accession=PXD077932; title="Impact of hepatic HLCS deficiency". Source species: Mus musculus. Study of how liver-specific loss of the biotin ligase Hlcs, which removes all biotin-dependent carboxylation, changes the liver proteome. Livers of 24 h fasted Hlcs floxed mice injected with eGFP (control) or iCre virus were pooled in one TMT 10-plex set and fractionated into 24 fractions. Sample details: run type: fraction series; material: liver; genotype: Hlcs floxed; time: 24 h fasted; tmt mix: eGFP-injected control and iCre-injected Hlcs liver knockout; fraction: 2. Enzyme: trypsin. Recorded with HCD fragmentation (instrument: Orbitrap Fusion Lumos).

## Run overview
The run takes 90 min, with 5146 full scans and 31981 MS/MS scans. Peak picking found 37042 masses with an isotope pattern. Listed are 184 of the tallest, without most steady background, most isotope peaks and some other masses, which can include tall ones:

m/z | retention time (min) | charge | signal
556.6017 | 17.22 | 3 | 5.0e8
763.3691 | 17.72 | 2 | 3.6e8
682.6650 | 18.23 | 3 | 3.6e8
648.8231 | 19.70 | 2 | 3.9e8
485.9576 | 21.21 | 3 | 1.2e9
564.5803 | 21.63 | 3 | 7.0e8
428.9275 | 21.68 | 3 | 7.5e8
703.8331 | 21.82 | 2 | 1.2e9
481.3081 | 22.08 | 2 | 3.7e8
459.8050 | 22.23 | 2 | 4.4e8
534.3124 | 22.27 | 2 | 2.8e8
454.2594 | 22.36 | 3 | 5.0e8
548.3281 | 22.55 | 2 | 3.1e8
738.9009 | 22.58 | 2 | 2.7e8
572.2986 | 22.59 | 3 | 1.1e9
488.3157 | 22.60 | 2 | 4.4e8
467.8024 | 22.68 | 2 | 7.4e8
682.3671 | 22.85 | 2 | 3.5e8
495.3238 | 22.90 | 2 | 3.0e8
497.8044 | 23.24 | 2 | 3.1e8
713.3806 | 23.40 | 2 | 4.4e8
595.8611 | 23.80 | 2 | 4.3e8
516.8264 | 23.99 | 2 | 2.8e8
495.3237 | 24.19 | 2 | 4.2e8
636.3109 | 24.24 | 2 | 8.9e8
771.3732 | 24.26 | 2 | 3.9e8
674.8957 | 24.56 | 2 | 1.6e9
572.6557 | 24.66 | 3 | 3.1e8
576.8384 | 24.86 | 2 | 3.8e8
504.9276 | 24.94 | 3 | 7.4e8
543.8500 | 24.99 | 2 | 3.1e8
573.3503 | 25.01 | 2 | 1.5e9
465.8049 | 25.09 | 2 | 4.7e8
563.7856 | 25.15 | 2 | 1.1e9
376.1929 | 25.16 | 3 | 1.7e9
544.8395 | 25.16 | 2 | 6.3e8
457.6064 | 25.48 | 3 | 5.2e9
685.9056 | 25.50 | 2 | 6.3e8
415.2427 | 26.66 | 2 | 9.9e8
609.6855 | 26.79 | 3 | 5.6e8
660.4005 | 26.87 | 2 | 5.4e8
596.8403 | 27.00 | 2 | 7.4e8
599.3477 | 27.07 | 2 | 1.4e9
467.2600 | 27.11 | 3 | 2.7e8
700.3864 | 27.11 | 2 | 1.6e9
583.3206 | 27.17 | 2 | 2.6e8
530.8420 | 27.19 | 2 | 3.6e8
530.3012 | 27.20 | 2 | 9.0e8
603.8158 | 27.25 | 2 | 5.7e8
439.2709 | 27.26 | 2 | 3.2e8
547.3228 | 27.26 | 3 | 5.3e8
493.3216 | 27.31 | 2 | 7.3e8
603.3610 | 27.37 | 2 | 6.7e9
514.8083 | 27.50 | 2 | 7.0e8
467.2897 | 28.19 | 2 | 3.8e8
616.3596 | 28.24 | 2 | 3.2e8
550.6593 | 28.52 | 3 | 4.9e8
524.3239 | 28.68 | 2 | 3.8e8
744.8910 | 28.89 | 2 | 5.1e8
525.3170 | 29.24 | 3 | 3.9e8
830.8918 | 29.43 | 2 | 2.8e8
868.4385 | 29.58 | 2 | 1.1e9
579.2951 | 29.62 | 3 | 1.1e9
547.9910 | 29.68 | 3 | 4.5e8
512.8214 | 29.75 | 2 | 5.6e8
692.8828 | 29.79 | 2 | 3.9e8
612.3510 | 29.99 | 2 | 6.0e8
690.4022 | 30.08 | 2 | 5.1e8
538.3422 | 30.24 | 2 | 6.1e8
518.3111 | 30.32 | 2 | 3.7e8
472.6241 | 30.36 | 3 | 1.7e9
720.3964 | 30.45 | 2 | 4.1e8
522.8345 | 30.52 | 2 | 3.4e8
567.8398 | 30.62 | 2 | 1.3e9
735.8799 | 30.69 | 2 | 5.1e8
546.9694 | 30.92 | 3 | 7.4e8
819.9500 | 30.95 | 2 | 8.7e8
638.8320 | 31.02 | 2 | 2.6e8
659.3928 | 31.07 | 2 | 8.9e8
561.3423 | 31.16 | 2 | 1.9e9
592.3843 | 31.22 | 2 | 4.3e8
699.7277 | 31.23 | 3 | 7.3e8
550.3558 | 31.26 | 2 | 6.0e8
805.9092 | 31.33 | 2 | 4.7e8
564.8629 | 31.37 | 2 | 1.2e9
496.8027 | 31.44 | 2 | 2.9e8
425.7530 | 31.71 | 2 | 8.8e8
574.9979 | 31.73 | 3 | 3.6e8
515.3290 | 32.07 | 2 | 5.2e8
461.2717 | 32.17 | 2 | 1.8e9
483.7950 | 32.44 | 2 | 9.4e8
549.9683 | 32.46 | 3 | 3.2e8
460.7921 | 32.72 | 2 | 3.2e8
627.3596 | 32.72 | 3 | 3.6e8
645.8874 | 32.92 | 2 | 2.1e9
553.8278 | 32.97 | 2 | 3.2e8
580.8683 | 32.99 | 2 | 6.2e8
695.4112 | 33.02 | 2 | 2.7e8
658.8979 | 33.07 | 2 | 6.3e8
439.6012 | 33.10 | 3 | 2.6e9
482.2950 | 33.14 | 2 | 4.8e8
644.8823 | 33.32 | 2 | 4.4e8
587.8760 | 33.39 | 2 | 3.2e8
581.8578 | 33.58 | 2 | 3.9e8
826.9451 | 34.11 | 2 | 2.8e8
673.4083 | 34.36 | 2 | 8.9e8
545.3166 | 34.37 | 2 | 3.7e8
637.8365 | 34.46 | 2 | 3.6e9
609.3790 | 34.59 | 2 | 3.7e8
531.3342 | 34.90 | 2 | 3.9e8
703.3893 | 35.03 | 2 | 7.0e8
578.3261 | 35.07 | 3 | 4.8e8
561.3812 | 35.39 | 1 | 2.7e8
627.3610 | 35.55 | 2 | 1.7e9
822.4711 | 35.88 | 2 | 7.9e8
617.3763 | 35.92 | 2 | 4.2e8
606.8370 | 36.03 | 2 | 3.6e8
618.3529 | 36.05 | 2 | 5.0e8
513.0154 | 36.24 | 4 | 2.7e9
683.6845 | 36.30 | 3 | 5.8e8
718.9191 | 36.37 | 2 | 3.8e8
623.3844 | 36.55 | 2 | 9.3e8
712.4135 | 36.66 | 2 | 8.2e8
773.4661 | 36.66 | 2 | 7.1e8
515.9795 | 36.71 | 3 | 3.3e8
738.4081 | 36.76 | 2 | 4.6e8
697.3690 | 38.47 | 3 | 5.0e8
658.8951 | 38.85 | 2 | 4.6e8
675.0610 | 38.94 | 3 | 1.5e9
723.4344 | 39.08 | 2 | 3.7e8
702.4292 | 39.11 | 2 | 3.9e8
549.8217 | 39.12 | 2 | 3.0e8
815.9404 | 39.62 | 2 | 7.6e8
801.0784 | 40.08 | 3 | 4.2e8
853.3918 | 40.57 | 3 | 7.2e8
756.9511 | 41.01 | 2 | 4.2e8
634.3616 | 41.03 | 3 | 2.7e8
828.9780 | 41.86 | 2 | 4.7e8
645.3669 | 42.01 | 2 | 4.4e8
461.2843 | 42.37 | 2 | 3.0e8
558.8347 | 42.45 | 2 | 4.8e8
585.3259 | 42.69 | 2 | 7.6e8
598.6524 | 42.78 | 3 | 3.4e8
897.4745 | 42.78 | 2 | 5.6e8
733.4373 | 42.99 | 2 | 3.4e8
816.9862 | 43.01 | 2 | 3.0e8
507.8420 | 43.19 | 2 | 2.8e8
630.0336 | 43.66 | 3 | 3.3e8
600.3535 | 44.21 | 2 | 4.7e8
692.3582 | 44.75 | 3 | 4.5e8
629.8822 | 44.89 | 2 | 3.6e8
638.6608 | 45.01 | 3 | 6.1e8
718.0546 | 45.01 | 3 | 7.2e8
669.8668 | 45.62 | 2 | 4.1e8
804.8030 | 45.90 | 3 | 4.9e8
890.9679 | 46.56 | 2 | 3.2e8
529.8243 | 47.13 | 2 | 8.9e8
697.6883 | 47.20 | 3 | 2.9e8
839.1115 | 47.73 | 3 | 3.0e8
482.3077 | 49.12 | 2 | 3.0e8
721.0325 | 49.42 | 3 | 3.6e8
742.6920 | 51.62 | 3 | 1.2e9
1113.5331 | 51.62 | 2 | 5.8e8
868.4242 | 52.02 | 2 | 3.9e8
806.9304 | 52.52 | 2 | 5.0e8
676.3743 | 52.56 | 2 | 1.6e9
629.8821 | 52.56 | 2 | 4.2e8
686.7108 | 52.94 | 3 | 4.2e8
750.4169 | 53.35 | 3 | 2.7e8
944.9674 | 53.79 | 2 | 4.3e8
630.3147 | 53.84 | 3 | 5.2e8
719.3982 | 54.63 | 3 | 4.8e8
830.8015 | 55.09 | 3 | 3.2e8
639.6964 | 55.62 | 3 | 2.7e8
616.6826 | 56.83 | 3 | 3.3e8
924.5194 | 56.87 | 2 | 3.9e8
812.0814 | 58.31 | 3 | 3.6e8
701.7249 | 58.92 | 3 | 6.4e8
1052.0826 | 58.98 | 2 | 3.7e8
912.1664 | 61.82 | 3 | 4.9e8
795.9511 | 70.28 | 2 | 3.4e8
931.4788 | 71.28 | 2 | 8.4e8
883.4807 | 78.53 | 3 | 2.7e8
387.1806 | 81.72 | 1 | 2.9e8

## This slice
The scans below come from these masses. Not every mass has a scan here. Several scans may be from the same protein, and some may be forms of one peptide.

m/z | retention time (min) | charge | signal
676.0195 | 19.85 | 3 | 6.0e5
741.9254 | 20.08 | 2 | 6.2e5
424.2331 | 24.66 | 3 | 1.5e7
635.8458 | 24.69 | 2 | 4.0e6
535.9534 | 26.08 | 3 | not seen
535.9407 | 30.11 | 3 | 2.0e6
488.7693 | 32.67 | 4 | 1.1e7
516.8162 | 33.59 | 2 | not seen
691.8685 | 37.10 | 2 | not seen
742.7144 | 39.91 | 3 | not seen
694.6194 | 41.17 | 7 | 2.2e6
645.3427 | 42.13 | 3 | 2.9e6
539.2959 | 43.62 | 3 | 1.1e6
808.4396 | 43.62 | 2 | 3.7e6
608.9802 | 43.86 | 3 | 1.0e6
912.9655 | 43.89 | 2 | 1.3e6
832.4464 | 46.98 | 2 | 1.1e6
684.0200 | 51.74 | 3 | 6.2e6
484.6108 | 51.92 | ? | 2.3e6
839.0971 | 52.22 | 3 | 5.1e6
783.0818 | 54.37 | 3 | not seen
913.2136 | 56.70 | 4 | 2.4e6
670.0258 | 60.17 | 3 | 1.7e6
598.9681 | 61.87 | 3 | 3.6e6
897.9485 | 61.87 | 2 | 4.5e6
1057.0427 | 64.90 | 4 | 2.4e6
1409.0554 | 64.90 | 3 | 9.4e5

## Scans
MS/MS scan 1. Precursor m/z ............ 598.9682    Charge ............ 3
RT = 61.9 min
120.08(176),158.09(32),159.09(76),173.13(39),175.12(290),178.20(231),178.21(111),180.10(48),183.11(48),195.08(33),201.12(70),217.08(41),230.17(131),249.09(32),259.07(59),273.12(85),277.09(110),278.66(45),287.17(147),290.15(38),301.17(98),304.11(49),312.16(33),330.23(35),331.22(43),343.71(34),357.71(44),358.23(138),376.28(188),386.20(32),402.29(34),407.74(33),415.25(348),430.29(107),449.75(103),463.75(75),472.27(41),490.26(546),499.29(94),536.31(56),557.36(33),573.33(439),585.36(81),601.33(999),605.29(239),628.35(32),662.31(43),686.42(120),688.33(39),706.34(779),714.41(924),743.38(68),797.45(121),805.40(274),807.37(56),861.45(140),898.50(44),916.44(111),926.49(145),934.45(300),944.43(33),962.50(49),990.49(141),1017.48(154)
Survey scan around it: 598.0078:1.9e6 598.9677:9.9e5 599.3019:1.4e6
Labelled peaks:
175.12: y1
290.15: y2
490.26: y4
605.29: y5
706.34: y6
805.40: y7
934.45: y8
358.23: b1
415.25: b2
601.33: b3
714.41: b4
861.45: b5
990.49: b6
158.09: y1-NH3
273.12: y2-NH3
386.20: y3-NH3
688.33: y6-H2O
916.44: y8-H2O
1017.48: y9-CH4SO
797.45: b5-CH4SO
926.49: b6-CH4SO
330.23: a1
573.33: a3
686.42: a4
962.50: a6
173.13: int VT-CO
183.11: int VT-H2O
201.12: int VT
217.08: int TD
249.09: int M[Oxidation]E-CO
259.07: int M[Oxidation]E-H2O
277.09: int M[Oxidation]E
304.11: int TDS
159.09: imm(W)
230.17: whole tag
ID: [TMT6plex]-QGWLM[Oxidation]EVTDSLDR
Certainty: high

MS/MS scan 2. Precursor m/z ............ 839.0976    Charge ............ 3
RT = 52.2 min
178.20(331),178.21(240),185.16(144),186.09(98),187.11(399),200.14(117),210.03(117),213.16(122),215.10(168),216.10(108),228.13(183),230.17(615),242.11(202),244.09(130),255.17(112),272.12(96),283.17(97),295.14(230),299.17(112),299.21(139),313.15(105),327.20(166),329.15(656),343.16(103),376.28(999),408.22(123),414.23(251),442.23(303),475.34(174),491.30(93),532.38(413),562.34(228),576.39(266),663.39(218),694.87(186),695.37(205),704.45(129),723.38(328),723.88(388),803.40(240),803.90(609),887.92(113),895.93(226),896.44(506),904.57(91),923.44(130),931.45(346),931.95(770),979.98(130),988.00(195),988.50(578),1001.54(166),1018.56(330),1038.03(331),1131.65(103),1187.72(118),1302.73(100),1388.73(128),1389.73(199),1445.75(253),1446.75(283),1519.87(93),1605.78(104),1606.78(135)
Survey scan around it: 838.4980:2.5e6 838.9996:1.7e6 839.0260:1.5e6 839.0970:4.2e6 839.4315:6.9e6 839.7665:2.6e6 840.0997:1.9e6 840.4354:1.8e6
Labelled peaks:
376.28: y1
532.38: y2
1018.56: y6
1131.65: y7
1388.73: y9
694.87: y9++
1445.75: y10
723.38: y10++
1605.78: y11
803.40: y11++
895.93: y13++
931.45: y14++
988.00: y15++
215.10: b2
272.12: b3
329.15: b4
442.23: b5
1001.54: y6-NH3
187.11: a2
414.23: a5
228.13: int GGI
299.17: int LAN
327.20: int VGGI
230.17: whole tag
695.37: y9++ isotope
723.88: y10++ isotope
1389.73: y9 isotope
1446.75: y10 isotope
1606.78: y11 isotope
ID: DVGGIVLANAC[Carbamidomethyl]GPC[Carbamidomethyl]IGQWDRK[TMT6plex]
Certainty: high

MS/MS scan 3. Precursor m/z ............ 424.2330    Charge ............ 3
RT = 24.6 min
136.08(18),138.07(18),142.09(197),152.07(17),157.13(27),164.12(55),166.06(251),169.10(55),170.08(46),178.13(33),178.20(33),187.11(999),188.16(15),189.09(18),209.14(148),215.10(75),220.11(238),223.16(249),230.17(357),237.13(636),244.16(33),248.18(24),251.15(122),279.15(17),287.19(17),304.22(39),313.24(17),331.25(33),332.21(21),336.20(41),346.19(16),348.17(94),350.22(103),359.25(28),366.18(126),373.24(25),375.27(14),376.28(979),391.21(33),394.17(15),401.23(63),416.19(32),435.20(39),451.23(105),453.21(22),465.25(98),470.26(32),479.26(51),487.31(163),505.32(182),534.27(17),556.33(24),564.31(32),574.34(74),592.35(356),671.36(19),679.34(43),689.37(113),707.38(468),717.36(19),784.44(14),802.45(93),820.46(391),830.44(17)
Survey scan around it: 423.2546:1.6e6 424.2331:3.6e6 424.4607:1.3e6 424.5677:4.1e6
Labelled peaks:
376.28: y1
505.32: y2
592.35: y3
707.38: y4
820.46: y5
479.26: y6++
215.10: b2
451.23: b4
564.31: b5
679.34: b6
359.25: y1-NH3
487.31: y2-H2O
244.16: y2-H2O++
574.34: y3-H2O
689.37: y4-H2O
802.45: y5-H2O
470.26: y6-H2O++
187.11: a2
209.14: int VH-CO
223.16: int HI-CO
237.13: int VH
251.15: int HI
336.20: int VVH
350.22: int VHI
366.18: int HID
453.21: int HIDS
465.25: int VHID
230.17: whole tag
ID: DVVHIDSEK[TMT6plex]
Certainty: high

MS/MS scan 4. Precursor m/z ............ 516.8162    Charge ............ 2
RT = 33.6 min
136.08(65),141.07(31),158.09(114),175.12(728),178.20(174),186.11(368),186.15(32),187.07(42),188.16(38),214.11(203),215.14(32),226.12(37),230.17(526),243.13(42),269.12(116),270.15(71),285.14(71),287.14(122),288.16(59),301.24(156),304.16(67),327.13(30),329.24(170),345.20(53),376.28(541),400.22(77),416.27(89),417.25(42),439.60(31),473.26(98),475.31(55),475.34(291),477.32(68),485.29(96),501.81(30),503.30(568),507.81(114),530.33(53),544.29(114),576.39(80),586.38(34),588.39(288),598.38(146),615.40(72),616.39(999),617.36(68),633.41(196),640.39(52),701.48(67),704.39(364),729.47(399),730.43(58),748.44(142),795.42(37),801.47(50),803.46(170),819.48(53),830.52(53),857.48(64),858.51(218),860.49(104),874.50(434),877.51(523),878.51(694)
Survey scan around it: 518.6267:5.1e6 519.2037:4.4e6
Labelled peaks:
175.12: y1
304.16: y2
417.25: y3
530.33: y4
617.36: y5
704.39: y6
329.24: b1
416.27: b2
503.30: b3
616.39: b4
729.47: b5
858.51: b6
158.09: y1-NH3
287.14: y2-NH3
400.22: y3-NH3
485.29: b3-H2O
598.38: b4-H2O
301.24: a1
475.31: a3
588.39: a4
701.48: a5
830.52: a6
507.81: precursor-H2O++
215.14: int IE-CO
243.13: int IE
270.15: int SSL-H2O
288.16: int SSL
230.17: whole tag
ID: [TMT6plex]-VSSLIER
Certainty: high

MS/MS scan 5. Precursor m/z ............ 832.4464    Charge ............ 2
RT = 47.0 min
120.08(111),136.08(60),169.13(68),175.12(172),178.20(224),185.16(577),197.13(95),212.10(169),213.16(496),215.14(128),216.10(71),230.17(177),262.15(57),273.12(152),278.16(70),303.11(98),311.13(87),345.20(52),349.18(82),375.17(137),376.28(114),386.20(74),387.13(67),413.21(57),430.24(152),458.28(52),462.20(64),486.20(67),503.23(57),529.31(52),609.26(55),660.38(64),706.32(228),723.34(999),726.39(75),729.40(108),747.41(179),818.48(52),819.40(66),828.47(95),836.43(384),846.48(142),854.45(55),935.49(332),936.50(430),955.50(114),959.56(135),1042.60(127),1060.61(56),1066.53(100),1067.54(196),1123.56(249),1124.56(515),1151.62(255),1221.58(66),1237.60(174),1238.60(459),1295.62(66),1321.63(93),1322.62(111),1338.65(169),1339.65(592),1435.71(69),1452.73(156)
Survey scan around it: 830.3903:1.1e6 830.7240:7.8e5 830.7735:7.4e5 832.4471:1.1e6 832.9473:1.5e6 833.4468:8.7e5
Labelled peaks:
175.12: y1
262.15: y2
349.18: y3
723.34: y6
836.43: y7
935.49: y8
1066.53: y9
1123.56: y10
1237.60: y11
1338.65: y12
213.16: b2
729.40: b7
828.47: b8
609.26: y5-NH3
706.32: y6-NH3
819.40: y7-NH3
1321.63: y12-NH3
185.16: a2
197.13: int IT-H2O
212.10: int PN
215.14: int IT
216.10: int TN
273.12: int TNG
303.11: int NGM
375.17: int PNY
386.20: int ITNG
462.20: int PNYS
136.08: imm(Y)
ID: LVITNGMVIPNYSSR
Certainty: high

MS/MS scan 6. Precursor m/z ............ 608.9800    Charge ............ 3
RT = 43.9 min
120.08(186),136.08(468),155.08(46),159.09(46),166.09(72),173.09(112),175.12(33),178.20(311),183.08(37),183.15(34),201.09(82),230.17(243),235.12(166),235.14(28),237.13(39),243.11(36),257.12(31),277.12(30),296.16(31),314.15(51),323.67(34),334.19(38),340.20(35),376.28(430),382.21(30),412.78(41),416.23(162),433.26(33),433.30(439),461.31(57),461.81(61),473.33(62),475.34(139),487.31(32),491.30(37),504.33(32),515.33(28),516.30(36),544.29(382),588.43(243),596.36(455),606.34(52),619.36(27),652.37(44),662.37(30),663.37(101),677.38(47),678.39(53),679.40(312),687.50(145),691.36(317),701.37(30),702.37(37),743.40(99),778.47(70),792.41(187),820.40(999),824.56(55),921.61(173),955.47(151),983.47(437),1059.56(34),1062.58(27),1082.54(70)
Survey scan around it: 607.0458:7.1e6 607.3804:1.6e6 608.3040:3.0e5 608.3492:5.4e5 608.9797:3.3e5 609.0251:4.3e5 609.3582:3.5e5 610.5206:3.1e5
Labelled peaks:
376.28: y1
433.30: y2
596.36: y3
743.40: y4
416.23: b2
544.29: b3
691.36: b4
820.40: b5
983.47: b6
1082.54: b7
679.40: y4-CH4SO
778.47: y5-CH4SO
516.30: a3
663.37: a4
792.41: a5
955.47: a6
277.12: int FE
120.08: imm(F)
136.08: imm(Y)
230.17: whole tag
ID: [TMT6plex]-ADQFEYVM[Oxidation]YGK[TMT6plex]
Certainty: high

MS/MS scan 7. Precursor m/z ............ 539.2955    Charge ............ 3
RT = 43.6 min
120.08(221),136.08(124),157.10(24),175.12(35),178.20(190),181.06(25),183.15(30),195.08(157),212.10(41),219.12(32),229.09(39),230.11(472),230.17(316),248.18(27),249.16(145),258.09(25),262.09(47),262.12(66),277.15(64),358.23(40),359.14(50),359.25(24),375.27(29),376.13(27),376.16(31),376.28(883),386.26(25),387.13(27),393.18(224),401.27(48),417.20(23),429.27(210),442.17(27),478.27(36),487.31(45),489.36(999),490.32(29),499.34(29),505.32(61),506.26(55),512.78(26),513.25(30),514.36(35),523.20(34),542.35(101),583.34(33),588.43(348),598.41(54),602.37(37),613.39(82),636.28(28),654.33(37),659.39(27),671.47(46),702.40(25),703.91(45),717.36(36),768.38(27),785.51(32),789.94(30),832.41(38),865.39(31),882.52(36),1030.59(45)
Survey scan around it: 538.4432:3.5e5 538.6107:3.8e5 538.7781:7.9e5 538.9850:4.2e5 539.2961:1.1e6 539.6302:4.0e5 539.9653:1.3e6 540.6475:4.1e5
Labelled peaks:
376.28: y1
489.36: y2
588.43: y3
230.11: b2
393.18: b3
506.26: b4
359.25: y1-NH3
671.47: y4-CH4SO
785.51: y5-CH4SO
212.10: b2-H2O
478.27: a4
229.09: int NN
249.16: int YI-CO
262.09: int NM[Oxidation]
262.12: int FN
277.15: int YI
376.13: int NNM[Oxidation]
376.16: int FNN
523.20: int FNNM[Oxidation]
120.08: imm(F)
136.08: imm(Y)
230.17: whole tag
ID: TQYIFNNM[Oxidation]VLK[TMT6plex]
Certainty: high

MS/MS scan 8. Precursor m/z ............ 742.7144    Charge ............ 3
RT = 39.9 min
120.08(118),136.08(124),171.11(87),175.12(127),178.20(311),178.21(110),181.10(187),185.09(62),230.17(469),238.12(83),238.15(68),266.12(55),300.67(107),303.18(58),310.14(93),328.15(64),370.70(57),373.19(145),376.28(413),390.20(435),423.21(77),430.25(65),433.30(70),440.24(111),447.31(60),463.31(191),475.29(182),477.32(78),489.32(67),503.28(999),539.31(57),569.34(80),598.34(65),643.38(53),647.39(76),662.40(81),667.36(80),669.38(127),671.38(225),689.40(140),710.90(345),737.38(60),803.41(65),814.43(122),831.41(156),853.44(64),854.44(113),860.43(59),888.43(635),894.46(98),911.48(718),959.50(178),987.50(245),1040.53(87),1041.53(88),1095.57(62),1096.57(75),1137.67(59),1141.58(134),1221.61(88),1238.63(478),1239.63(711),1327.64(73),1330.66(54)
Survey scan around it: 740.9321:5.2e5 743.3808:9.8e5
Labelled peaks:
175.12: y1
303.18: y2
440.24: y3
539.31: y4
667.36: y5
814.43: y6
911.48: y7
1040.53: y8
1141.58: y9
1238.63: y10
390.20: b1
503.28: b2
671.38: b4
831.41: b5
888.43: b6
987.50: b7
423.21: y3-NH3
894.46: y7-NH3
1221.61: y10-NH3
475.29: a2
643.38: a4
803.41: a5
860.43: a6
959.50: a7
266.12: int HQ
310.14: int PTE-H2O
328.15: int PTE
373.19: int PFQ
737.38: int PFQVHQ
120.08: imm(F)
230.17: whole tag
1041.53: y8 isotope
1239.63: y10 isotope
ID: [TMT6plex]-C[Carbamidomethyl]IPAC[Carbamidomethyl]GVPTEPFQVHQR as its M+1 isotope
Certainty: high

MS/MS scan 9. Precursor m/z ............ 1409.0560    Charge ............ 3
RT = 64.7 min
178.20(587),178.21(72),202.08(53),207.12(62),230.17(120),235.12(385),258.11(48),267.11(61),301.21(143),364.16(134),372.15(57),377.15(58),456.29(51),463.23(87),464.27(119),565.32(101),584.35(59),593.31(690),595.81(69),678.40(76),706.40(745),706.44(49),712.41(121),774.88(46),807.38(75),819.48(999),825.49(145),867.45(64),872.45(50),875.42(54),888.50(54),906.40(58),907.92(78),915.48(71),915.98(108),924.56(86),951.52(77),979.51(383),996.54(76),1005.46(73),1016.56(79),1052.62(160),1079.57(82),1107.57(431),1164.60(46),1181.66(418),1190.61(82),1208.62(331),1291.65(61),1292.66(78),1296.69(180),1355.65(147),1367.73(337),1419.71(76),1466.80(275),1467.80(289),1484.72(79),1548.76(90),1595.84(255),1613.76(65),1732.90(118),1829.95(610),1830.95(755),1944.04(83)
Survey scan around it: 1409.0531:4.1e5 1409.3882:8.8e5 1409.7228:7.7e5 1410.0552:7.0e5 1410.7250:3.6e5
Labelled peaks:
456.29: y4
584.35: y5
712.41: y6
825.49: y7
924.56: y8
1052.62: y9
1181.66: y10
1296.69: y11
1367.73: y12
1466.80: y13
1595.84: y14
1732.90: y15
1829.95: y16
915.48: y16++
301.21: b1
464.27: b2
593.31: b3
706.40: b4
819.48: b5
979.51: b6
1107.57: b7
1208.62: b8
1355.65: b9
1190.61: b8-H2O
1291.65: b9-CH4SO
1419.71: b10-CH4SO
1548.76: b11-CH4SO
565.32: a3
678.40: a4
951.52: a6
1079.57: a7
202.08: int NS
207.12: int PH-CO
235.12: int PH
258.11: int QE
267.11: int HE
364.16: int PHE
372.15: int QEN
377.15: int QTM[Oxidation]
463.23: int PHEV
230.17: whole tag
915.98: y16++ isotope
1292.66: b9-CH4SO isotope
1467.80: y13 isotope
1830.95: y16 isotope
ID: [TMT6plex]-AYEIIC[Carbamidomethyl]QTM[Oxidation]QENSGLVVTLPHEVADEQVLQQALRP
Certainty: high

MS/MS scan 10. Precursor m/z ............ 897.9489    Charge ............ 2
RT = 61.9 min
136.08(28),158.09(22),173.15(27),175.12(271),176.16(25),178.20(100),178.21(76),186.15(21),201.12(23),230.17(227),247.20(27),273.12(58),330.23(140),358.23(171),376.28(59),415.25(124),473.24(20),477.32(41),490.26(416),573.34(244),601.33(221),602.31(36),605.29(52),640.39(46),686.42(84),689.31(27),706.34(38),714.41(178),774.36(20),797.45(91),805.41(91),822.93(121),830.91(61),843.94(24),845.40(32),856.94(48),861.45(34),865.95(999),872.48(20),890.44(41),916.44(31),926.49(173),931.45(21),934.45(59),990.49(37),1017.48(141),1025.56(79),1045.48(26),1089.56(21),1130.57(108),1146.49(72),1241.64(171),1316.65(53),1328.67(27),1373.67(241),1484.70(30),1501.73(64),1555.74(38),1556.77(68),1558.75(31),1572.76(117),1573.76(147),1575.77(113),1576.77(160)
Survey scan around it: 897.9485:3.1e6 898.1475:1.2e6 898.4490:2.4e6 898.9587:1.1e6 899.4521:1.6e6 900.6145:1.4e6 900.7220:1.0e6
Same neutral mass as scan 1, at another charge and at about the same time. Recurring here: scan 1's b5, b6, y1, y4, y5, y6, y7 and y8.
Labelled peaks:
175.12: y1
490.26: y4
605.29: y5
706.34: y6
805.41: y7
934.45: y8
358.23: b1
415.25: b2
601.33: b3
714.41: b4
861.45: b5
990.49: b6
1089.56: b7
158.09: y1-NH3
273.12: y2-NH3
473.24: y4-NH3
689.31: y6-NH3
916.44: y8-H2O
1017.48: y9-CH4SO
1130.57: y10-CH4SO
1316.65: y11-CH4SO
1373.67: y12-CH4SO
797.45: b5-CH4SO
926.49: b6-CH4SO
1025.56: b7-CH4SO
1241.64: b9-CH4SO
1328.67: b10-CH4SO
330.23: a1
573.34: a3
686.42: a4
865.95: precursor-CH4SO++
230.17: whole tag
ID: [TMT6plex]-QGWLM[Oxidation]EVTDSLDR
Certainty: high
Probably co-isolated: [TMT6plex]-WADQDGEDLVDTC[Carbamidomethyl]GFLYTK[TMT6plex] (3+), giving y1 376.28, y2 477.32, b3 602.31, y3 640.39, b5 845.40, b8 1146.49

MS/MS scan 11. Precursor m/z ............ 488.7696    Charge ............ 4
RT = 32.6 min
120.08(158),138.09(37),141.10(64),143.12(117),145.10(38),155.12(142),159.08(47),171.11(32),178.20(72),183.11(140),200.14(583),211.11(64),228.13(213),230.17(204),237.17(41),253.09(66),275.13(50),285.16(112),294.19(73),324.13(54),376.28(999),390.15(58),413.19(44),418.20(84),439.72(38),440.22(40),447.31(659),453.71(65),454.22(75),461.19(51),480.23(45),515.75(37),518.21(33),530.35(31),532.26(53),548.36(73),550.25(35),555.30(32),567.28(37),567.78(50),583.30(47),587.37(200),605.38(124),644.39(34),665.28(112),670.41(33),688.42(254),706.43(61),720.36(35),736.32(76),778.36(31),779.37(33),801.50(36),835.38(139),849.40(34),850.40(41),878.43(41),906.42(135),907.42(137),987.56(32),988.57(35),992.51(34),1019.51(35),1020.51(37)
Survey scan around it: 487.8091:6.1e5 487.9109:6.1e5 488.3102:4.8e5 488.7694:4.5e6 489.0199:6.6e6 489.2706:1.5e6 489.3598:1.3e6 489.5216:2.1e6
Labelled peaks:
376.28: y1
447.31: y2
548.36: y3
605.38: y4
706.43: y5
228.13: b2
285.16: b3
567.28: b10++
530.35: y3-H2O
587.37: y4-H2O
294.19: y4-H2O++
688.42: y5-H2O
801.50: y6-H2O
987.56: y8-H2O
211.11: b2-NH3
200.14: a2
143.12: int LG-CO
159.08: int TG
171.11: int LG
253.09: int HD
275.13: int HH
324.13: int HDA
390.15: int HHD
413.19: int FQH
461.19: int HHDA
518.21: int QHHD
550.25: int FQHH
120.08: imm(F)
230.17: whole tag
567.78: b10++ isotope
988.57: y8-H2O isotope
ID: NLGLFQHHDAITGTAK[TMT6plex]
Certainty: high

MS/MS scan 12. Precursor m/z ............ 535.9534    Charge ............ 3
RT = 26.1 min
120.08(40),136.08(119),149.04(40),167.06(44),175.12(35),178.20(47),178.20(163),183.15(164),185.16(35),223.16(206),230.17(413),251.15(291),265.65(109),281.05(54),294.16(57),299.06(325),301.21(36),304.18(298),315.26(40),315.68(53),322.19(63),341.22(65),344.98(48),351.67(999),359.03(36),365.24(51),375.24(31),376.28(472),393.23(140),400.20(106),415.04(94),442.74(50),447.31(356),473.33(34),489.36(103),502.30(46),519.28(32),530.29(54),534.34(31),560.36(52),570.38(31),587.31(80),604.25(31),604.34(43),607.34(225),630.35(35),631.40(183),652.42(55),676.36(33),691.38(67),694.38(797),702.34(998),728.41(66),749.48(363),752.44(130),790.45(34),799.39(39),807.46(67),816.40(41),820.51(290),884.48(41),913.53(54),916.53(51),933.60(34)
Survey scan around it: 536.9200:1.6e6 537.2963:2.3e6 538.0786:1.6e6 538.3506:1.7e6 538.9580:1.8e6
Labelled peaks:
376.28: y1
447.31: y2
607.34: y3
304.18: y3++
694.38: y4
807.46: y5
393.23: b1
530.29: b2
265.65: b2++
587.31: b3
294.16: b3++
702.34: b4
351.67: b4++
799.39: b5
400.20: b5++
676.36: y4-H2O
365.24: a1
502.30: a2
136.08: imm(Y)
230.17: whole tag
ID: [TMT6plex]-YHGDPISC[Carbamidomethyl]AK[TMT6plex]
Certainty: high

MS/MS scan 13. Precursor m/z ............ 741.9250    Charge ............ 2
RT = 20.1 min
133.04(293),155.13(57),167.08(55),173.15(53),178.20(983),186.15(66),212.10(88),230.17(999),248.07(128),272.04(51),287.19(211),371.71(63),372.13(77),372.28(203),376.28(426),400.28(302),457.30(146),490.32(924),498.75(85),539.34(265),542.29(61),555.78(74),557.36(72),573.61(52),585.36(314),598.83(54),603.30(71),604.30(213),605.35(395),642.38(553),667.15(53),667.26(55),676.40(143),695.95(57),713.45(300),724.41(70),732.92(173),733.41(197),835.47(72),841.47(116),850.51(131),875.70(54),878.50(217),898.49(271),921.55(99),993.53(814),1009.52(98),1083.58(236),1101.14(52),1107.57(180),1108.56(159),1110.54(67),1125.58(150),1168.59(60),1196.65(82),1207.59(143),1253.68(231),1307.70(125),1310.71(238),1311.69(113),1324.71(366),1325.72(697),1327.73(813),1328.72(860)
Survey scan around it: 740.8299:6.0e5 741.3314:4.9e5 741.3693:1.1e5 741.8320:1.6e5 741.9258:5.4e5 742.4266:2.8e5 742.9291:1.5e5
Labelled peaks:
376.28: y1
490.32: y2
605.35: y3
841.47: y5
898.49: y6
1083.58: y8
542.29: y8++
1196.65: y9
598.83: y9++
287.19: b1
400.28: b2
457.30: b3
585.36: b4
642.38: b5
878.50: b7
993.53: b8
1107.57: b9
1009.52: y7-NH3
372.28: a2
557.36: a4
850.51: a7
732.92: precursor-H2O++
733.41: precursor-NH3++
230.17: whole tag
ID: [TMT6plex]-GLGQGVHDNK[TMT6plex]
Certainty: high

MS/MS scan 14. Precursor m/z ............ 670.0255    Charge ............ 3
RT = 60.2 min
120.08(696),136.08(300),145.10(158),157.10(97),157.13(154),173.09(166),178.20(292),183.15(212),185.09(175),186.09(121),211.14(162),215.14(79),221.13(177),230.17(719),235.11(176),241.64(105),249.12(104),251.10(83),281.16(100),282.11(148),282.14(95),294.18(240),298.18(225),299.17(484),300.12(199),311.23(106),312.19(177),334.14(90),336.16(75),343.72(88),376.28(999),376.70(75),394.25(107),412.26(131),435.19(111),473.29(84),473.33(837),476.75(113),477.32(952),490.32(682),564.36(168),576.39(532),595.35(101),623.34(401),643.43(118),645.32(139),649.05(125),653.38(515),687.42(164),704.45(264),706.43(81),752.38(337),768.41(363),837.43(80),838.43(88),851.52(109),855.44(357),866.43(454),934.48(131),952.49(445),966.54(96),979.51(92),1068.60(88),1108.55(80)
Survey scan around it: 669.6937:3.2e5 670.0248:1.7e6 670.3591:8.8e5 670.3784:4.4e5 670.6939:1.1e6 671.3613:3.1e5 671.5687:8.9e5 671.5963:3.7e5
Labelled peaks:
376.28: y1
490.32: y2
653.38: y3
768.41: y4
855.44: y5
952.49: y6
476.75: y6++
186.09: b2
299.17: b3
412.26: b4
473.29: y2-NH3
837.43: y5-H2O
934.48: y6-H2O
281.16: b3-H2O
282.14: b3-NH3
394.25: b4-H2O
282.11: int DPS-H2O
294.18: int PLT-H2O
300.12: int DPS
312.19: int PLT
334.14: int FAD
435.19: int TFAD
645.32: int PLTFAD
120.08: imm(F)
136.08: imm(Y)
230.17: whole tag
ID: QGLLPLTFADPSDYNK[TMT6plex]
Certainty: high

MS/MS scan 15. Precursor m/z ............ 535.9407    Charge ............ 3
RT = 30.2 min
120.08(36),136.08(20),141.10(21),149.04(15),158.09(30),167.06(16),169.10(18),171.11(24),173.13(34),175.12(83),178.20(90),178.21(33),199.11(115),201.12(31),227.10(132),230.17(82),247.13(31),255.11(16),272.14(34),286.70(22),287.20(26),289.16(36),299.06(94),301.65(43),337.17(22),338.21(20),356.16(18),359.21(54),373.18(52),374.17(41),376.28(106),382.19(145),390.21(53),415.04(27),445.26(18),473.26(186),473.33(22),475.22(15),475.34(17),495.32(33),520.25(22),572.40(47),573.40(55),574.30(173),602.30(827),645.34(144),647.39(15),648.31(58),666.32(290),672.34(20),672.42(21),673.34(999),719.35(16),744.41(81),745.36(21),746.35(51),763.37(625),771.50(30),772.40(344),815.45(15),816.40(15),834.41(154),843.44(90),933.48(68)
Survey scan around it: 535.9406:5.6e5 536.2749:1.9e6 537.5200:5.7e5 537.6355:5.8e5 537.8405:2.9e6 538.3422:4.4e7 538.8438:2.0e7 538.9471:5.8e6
Labelled peaks:
175.12: y1
289.16: y2
390.21: y3
666.32: y5
763.37: y6
382.19: y6++
834.41: y7
933.48: y8
359.21: b1
473.26: b2
602.30: b3
673.34: b4
772.40: b5
843.44: b6
158.09: y1-NH3
272.14: y2-NH3
373.18: y3-NH3
520.25: y4-NH3
648.31: y5-H2O
745.36: y6-H2O
746.35: y6-NH3
816.40: y7-H2O
445.26: a2
574.30: a3
645.34: a4
744.41: a5
815.45: a6
141.10: int AP-CO
169.10: int AP
171.11: int AV
199.11: int PE-CO
227.10: int PE
374.17: int PEF
475.22: int PEFT
120.08: imm(F)
230.17: whole tag
ID: [TMT6plex]-ENEAVAPEFTNR
Certainty: high

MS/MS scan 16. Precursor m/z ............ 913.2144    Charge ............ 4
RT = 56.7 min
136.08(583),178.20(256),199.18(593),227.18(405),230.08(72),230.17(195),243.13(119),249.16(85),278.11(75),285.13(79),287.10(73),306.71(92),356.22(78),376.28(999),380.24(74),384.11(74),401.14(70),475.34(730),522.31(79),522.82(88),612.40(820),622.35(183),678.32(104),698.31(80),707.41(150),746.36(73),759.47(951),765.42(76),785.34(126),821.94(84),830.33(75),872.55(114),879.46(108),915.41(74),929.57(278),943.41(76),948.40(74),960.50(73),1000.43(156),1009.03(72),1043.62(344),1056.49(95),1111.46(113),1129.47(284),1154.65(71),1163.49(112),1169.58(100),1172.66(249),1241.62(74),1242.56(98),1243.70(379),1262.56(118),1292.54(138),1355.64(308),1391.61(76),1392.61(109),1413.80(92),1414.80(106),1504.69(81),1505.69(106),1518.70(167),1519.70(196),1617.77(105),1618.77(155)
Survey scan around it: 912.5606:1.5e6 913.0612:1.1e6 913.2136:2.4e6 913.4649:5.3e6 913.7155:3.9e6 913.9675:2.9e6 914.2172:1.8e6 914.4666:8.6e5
Labelled peaks:
376.28: y1
475.34: y2
612.40: y3
306.71: y3++
759.47: y4
380.24: y4++
872.55: y5
929.57: y6
1043.62: y7
522.31: y7++
1172.66: y8
1243.70: y9
622.35: y9++
1413.80: y11
707.41: y11++
821.94: y13++
960.50: y15++
227.18: b2
356.22: b3
1056.49: b10
1169.58: b11
1355.64: b13
678.32: b13++
1518.70: b14
1617.77: b15
1154.65: y8-H2O
199.18: a2
230.08: int ND
243.13: int LE
278.11: int YN
285.13: int FH
287.10: int NDG
401.14: int NNDG
136.08: imm(Y)
230.17: whole tag
522.82: y7++ isotope
1414.80: y11 isotope
1519.70: b14 isotope
1618.77: b15 isotope
ID: ILESQSSSSHLADYVLYNNDGLAENGIFHVK[TMT6plex]
Certainty: high

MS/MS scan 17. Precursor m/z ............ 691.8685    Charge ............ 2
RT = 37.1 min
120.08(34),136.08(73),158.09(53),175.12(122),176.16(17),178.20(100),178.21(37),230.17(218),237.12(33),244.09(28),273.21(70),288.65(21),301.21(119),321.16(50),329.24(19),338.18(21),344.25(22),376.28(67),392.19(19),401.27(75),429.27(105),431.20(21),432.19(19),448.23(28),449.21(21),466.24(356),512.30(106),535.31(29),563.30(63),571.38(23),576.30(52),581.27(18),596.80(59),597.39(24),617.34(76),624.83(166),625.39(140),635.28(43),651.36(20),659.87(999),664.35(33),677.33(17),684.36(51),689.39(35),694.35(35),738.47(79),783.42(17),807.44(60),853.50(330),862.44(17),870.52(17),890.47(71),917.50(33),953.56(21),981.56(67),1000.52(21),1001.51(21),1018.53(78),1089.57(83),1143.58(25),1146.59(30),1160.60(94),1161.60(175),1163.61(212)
Labelled peaks:
175.12: y1
338.18: y2
466.24: y3
581.27: y4
694.35: y5
807.44: y6
301.21: b1
429.27: b2
576.30: b3
689.39: b4
917.50: b6
158.09: y1-NH3
321.16: y2-NH3
448.23: y3-H2O
449.21: y3-NH3
677.33: y5-NH3
890.47: y7-CH4SO
1018.53: y8-CH4SO
512.30: b3-CH4SO
625.39: b4-CH4SO
738.47: b5-CH4SO
853.50: b6-CH4SO
981.56: b7-CH4SO
273.21: a1
401.27: a2
659.87: precursor-CH4SO++
136.08: imm(Y)
230.17: whole tag
ID: [TMT6plex]-AQM[Oxidation]LLDQYR
Certainty: high

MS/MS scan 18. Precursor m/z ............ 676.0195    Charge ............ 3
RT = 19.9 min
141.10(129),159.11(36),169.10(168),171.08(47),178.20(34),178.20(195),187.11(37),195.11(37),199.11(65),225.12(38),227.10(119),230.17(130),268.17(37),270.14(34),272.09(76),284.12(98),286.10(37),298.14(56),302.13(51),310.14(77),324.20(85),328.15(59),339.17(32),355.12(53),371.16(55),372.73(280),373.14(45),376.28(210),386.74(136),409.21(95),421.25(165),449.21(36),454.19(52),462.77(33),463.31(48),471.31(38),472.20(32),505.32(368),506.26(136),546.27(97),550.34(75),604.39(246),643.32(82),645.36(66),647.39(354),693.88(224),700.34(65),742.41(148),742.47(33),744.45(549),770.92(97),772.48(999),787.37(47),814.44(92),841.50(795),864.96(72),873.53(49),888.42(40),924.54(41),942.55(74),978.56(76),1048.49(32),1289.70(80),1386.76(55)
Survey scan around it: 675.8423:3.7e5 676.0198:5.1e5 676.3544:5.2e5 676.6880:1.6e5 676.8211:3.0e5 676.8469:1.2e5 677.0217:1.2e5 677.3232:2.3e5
Labelled peaks:
376.28: y1
463.31: y2
550.34: y3
647.39: y4
324.20: y4++
744.45: y5
372.73: y5++
841.50: y6
421.25: y6++
978.56: y7
1289.70: y10
645.36: y10++
1386.76: y11
693.88: y11++
742.41: y12++
770.92: y13++
814.44: y14++
864.96: y15++
169.10: b2
298.14: b3
1048.49: b11
141.10: a2
270.14: a3
195.11: int PP
199.11: int PE-CO
227.10: int PE
310.14: int PET-H2O
328.15: int PET
339.17: int SGPP
409.21: int PPVD
449.21: int PVDH
472.20: int PETSG
506.26: int PPPVD
546.27: int PPVDH
643.32: int PPPVDH
230.17: whole tag
ID: APETSGPPPVDHPPPSSK[TMT6plex]
Certainty: high

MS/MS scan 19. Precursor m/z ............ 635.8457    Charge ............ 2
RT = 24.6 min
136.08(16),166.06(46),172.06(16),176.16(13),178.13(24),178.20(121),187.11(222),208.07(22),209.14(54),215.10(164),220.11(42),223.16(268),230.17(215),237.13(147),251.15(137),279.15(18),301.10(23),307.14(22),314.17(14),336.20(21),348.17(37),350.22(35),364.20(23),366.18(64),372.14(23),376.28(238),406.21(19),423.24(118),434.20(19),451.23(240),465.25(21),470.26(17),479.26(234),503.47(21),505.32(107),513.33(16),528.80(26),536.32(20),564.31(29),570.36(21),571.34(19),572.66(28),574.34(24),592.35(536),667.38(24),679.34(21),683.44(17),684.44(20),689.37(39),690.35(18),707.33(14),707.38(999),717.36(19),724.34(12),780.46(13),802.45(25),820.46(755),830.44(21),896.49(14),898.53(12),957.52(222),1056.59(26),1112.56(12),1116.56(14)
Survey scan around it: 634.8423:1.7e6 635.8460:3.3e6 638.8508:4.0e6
The same neutral mass as scan 3, at another charge and at about the same time. The peaks in common include that scan's b5, b6, y1, y2, y3, y4, y5 and y6++.
Labelled peaks:
376.28: y1
505.32: y2
592.35: y3
707.38: y4
820.46: y5
957.52: y6
479.26: y6++
1056.59: y7
528.80: y7++
215.10: b2
314.17: b3
451.23: b4
564.31: b5
679.34: b6
574.34: y3-H2O
689.37: y4-H2O
690.35: y4-NH3
802.45: y5-H2O
470.26: y6-H2O++
187.11: a2
423.24: a4
536.32: a5
209.14: int VH-CO
223.16: int HI-CO
237.13: int VH
251.15: int HI
336.20: int VVH
350.22: int VHI
366.18: int HID
465.25: int VHID
230.17: whole tag
ID: DVVHIDSEK[TMT6plex]
Certainty: high

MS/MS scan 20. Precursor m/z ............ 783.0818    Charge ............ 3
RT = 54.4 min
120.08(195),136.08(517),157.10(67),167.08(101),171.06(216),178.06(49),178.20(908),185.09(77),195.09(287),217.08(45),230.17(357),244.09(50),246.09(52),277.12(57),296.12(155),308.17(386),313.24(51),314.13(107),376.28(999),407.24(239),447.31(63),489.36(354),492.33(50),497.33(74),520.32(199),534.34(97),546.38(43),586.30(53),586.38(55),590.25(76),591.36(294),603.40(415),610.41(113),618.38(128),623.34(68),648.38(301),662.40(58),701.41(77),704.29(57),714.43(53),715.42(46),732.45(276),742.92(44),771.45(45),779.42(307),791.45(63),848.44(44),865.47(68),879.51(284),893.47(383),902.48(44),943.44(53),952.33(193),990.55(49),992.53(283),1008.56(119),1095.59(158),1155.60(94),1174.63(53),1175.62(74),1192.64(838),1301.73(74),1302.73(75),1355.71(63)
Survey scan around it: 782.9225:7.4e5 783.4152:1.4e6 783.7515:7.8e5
Labelled peaks:
376.28: y1
489.36: y2
603.40: y3
732.45: y4
879.51: y5
1008.56: y6
1095.59: y7
1192.64: y8
1355.71: y9
195.09: b2
308.17: b3
407.24: b4
520.32: b5
591.36: b6
648.38: b7
779.42: b8
893.47: b9
992.53: b10
1155.60: b11
586.38: y3-NH3
714.43: y4-H2O
715.42: y4-NH3
990.55: y6-H2O
1174.63: y8-H2O
1175.62: y8-NH3
492.33: a5
865.47: a9
157.10: int PS-CO
167.08: int PS-H2O
185.09: int PS
217.08: int SE
244.09: int EN
246.09: int MN
277.12: int EF
296.12: int PSE-H2O
314.13: int PSE
590.25: int PSEFE
704.29: int PSEFEN
120.08: imm(F)
136.08: imm(Y)
230.17: whole tag
ID: GHIVLAGMNVYPSEFENIK[TMT6plex]
Certainty: high

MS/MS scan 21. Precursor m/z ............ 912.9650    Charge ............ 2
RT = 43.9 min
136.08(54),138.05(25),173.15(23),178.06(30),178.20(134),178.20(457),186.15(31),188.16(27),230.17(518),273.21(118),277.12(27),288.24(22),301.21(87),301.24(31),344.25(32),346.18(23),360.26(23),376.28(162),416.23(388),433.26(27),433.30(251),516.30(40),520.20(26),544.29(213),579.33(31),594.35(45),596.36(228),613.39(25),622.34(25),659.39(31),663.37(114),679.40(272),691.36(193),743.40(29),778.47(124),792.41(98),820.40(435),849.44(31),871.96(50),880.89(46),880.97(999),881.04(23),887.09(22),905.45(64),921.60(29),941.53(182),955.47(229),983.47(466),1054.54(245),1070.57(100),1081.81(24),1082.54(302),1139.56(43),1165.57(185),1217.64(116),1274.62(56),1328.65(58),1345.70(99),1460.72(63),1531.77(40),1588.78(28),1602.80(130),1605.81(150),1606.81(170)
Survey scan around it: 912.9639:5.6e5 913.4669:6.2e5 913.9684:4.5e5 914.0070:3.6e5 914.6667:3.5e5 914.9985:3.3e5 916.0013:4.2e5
The same neutral mass as scan 6, in a different charge state and at about the same time. The peaks in common include that scan's b4, b5, b6, b7, y1, y2, y3 and y4.
Labelled peaks:
376.28: y1
433.30: y2
596.36: y3
743.40: y4
301.21: b1
416.23: b2
544.29: b3
691.36: b4
820.40: b5
983.47: b6
1082.54: b7
579.33: y3-NH3
679.40: y4-CH4SO
778.47: y5-CH4SO
941.53: y6-CH4SO
1070.57: y7-CH4SO
1217.64: y8-CH4SO
1345.70: y9-CH4SO
1460.72: y10-CH4SO
1165.57: b8-CH4SO
1328.65: b9-CH4SO
273.21: a1
516.30: a3
663.37: a4
792.41: a5
955.47: a6
1054.54: a7
880.97: precursor-CH4SO++
520.20: int DQFE
136.08: imm(Y)
230.17: whole tag
ID: [TMT6plex]-ADQFEYVM[Oxidation]YGK[TMT6plex]
Certainty: high

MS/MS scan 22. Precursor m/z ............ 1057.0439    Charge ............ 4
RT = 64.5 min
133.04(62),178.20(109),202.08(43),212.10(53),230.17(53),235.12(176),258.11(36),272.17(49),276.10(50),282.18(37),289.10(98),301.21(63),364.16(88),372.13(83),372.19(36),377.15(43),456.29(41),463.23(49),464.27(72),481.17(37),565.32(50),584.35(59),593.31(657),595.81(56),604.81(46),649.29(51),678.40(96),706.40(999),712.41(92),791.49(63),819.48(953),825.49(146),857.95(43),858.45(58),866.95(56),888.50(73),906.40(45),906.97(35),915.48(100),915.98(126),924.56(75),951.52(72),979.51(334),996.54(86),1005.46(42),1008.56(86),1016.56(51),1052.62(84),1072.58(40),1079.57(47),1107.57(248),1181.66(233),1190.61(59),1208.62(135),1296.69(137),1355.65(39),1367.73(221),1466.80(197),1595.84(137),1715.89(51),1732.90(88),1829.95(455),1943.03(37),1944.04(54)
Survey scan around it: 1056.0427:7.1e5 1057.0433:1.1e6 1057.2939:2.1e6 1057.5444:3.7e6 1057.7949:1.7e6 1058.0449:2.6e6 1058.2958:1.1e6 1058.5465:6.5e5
The same neutral mass as scan 9, in a different charge state and at about the same time. The peaks in common include scan 9's y10, y11, y12, y13, y14, y15, y16 and y16++.
Labelled peaks:
272.17: y2
456.29: y4
584.35: y5
712.41: y6
825.49: y7
924.56: y8
1052.62: y9
1181.66: y10
1296.69: y11
1367.73: y12
1466.80: y13
1595.84: y14
1732.90: y15
866.95: y15++
1829.95: y16
915.48: y16++
1943.03: y17
301.21: b1
464.27: b2
593.31: b3
706.40: b4
819.48: b5
979.51: b6
1107.57: b7
1208.62: b8
1355.65: b9
857.95: y15-H2O++
906.97: y16-NH3++
1190.61: b8-H2O
565.32: a3
678.40: a4
791.49: a5
951.52: a6
1079.57: a7
202.08: int NS
235.12: int PH
258.11: int QE
276.10: int M[Oxidation]Q
289.10: int C[Carbamidomethyl]Q
364.16: int PHE
372.19: int NSGL
377.15: int QTM[Oxidation]
463.23: int PHEV
649.29: int PHEVAD
133.04: imm(C(cam))
230.17: whole tag
858.45: y15-H2O++ isotope
915.98: y16++ isotope
1944.04: y17 isotope
ID: [TMT6plex]-AYEIIC[Carbamidomethyl]QTM[Oxidation]QENSGLVVTLPHEVADEQVLQQALRP
Certainty: high

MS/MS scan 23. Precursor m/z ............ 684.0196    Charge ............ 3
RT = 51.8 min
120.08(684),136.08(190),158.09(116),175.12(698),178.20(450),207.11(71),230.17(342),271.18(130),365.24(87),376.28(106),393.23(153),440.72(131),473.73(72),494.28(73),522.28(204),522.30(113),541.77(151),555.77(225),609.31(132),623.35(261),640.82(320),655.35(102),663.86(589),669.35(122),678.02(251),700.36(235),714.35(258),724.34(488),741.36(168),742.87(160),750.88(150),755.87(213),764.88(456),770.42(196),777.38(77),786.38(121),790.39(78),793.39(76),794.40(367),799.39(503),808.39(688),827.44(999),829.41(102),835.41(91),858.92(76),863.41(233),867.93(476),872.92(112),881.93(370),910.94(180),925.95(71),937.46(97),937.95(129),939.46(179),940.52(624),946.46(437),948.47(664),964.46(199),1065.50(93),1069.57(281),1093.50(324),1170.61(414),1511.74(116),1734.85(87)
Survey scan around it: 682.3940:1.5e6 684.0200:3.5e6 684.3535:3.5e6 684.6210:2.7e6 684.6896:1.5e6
Labelled peaks:
175.12: y1
522.30: y4
623.35: y5
770.42: y6
827.44: y7
940.52: y8
1069.57: y9
1170.61: y10
663.86: y11++
829.41: y14++
393.23: b1
522.28: b2
609.31: b3
724.34: b4
440.72: b5++
555.77: b7++
640.82: b9++
714.35: b10++
764.88: b11++
808.39: b12++
881.93: b13++
158.09: y1-NH3
271.18: y2-NH3
655.35: y11-NH3++
863.41: b5-NH3
964.46: b6-NH3
1093.50: b7-NH3
755.87: b11-H2O++
799.39: b12-H2O++
872.92: b13-H2O++
365.24: a1
494.28: a2
678.02: precursor-H2O+++
120.08: imm(F)
136.08: imm(Y)
230.17: whole tag
ID: [TMT6plex]-YESDRTELGFTSFIR
Certainty: high

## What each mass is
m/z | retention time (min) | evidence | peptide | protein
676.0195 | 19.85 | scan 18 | APETSGPPPVDHPPPSSK[TMT6plex] | Sra1
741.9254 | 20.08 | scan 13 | [TMT6plex]-GLGQGVHDNK[TMT6plex] | Man2a1
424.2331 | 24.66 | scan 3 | DVVHIDSEK[TMT6plex] | Pdia5
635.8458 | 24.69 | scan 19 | DVVHIDSEK[TMT6plex] | Pdia5
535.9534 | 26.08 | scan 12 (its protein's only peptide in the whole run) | [TMT6plex]-YHGDPISC[Carbamidomethyl]AK[TMT6plex] | C1s1 (rests on one peptide)
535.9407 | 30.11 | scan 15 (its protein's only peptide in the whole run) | [TMT6plex]-ENEAVAPEFTNR | Mrpl18 (rests on one peptide)
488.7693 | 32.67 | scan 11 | NLGLFQHHDAITGTAK[TMT6plex] | Man2a1
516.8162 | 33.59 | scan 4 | [TMT6plex]-VSSLIER | Pdia5
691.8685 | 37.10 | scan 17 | [TMT6plex]-AQM[Oxidation]LLDQYR | Man2a1
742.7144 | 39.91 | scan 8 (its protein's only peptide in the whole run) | [TMT6plex]-C[Carbamidomethyl]IPAC[Carbamidomethyl]GVPTEPFQVHQR as its M+1 isotope | C1s1 (rests on one peptide)
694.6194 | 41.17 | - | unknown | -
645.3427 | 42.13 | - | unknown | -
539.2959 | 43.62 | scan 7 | TQYIFNNM[Oxidation]VLK[TMT6plex] | Man2a1
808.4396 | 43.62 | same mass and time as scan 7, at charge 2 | TQYIFNNM[Oxidation]VLK[TMT6plex] | Man2a1
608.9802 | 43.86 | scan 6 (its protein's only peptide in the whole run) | [TMT6plex]-ADQFEYVM[Oxidation]YGK[TMT6plex] | Polr2h (rests on one peptide)
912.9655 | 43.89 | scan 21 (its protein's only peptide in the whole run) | [TMT6plex]-ADQFEYVM[Oxidation]YGK[TMT6plex] | Polr2h (rests on one peptide)
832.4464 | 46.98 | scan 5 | LVITNGMVIPNYSSR | Uroc1
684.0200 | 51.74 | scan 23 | [TMT6plex]-YESDRTELGFTSFIR | Pdia5
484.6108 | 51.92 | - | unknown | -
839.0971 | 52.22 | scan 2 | DVGGIVLANAC[Carbamidomethyl]GPC[Carbamidomethyl]IGQWDRK[TMT6plex] | Aco2
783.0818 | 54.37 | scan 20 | GHIVLAGMNVYPSEFENIK[TMT6plex] | Pdia5
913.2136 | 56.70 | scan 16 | ILESQSSSSHLADYVLYNNDGLAENGIFHVK[TMT6plex] | Man2a1
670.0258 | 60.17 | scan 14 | QGLLPLTFADPSDYNK[TMT6plex] | Aco2
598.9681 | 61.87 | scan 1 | [TMT6plex]-QGWLM[Oxidation]EVTDSLDR | Uroc1
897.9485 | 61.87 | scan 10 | [TMT6plex]-QGWLM[Oxidation]EVTDSLDR | Uroc1
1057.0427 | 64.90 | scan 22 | [TMT6plex]-AYEIIC[Carbamidomethyl]QTM[Oxidation]QENSGLVVTLPHEVADEQVLQQALRP | Uroc1
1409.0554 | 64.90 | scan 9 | [TMT6plex]-AYEIIC[Carbamidomethyl]QTM[Oxidation]QENSGLVVTLPHEVADEQVLQQALRP | Uroc1

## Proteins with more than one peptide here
- Scans 1, 5, 9, 10 and 22: 3 peptides of Urocanate hydratase (Uroc1, Q8VC12). These scans cover residues 174-188, 283-295 and 642-676 of its 676 residues.
- Scans 2 and 14: 2 peptides of Aconitate hydratase, mitochondrial (Aco2, Q99KI0). These scans cover residues 438-458 and 702-717 of its 780 residues.
- Scans 3, 4, 19, 20 and 23: 4 peptides of Protein disulfide-isomerase A5 (Pdia5, Q921X9). These scans cover residues 24-30, 150-158, 199-217 and 486-500 of its 517 residues.
- Scans 7, 11, 13, 16 and 17: 5 peptides of Alpha-mannosidase 2 (Man2a1, P27046). These scans cover residues 191-201, 399-407, 561-576, 720-750 and 966-975 of its 1150 residues.
- Scans 8 and 12: 2 peptides of Complement C1s-1 subcomponent (C1s1, Q8CG14). These scans cover residues 287-296 and 421-437 of its 688 residues.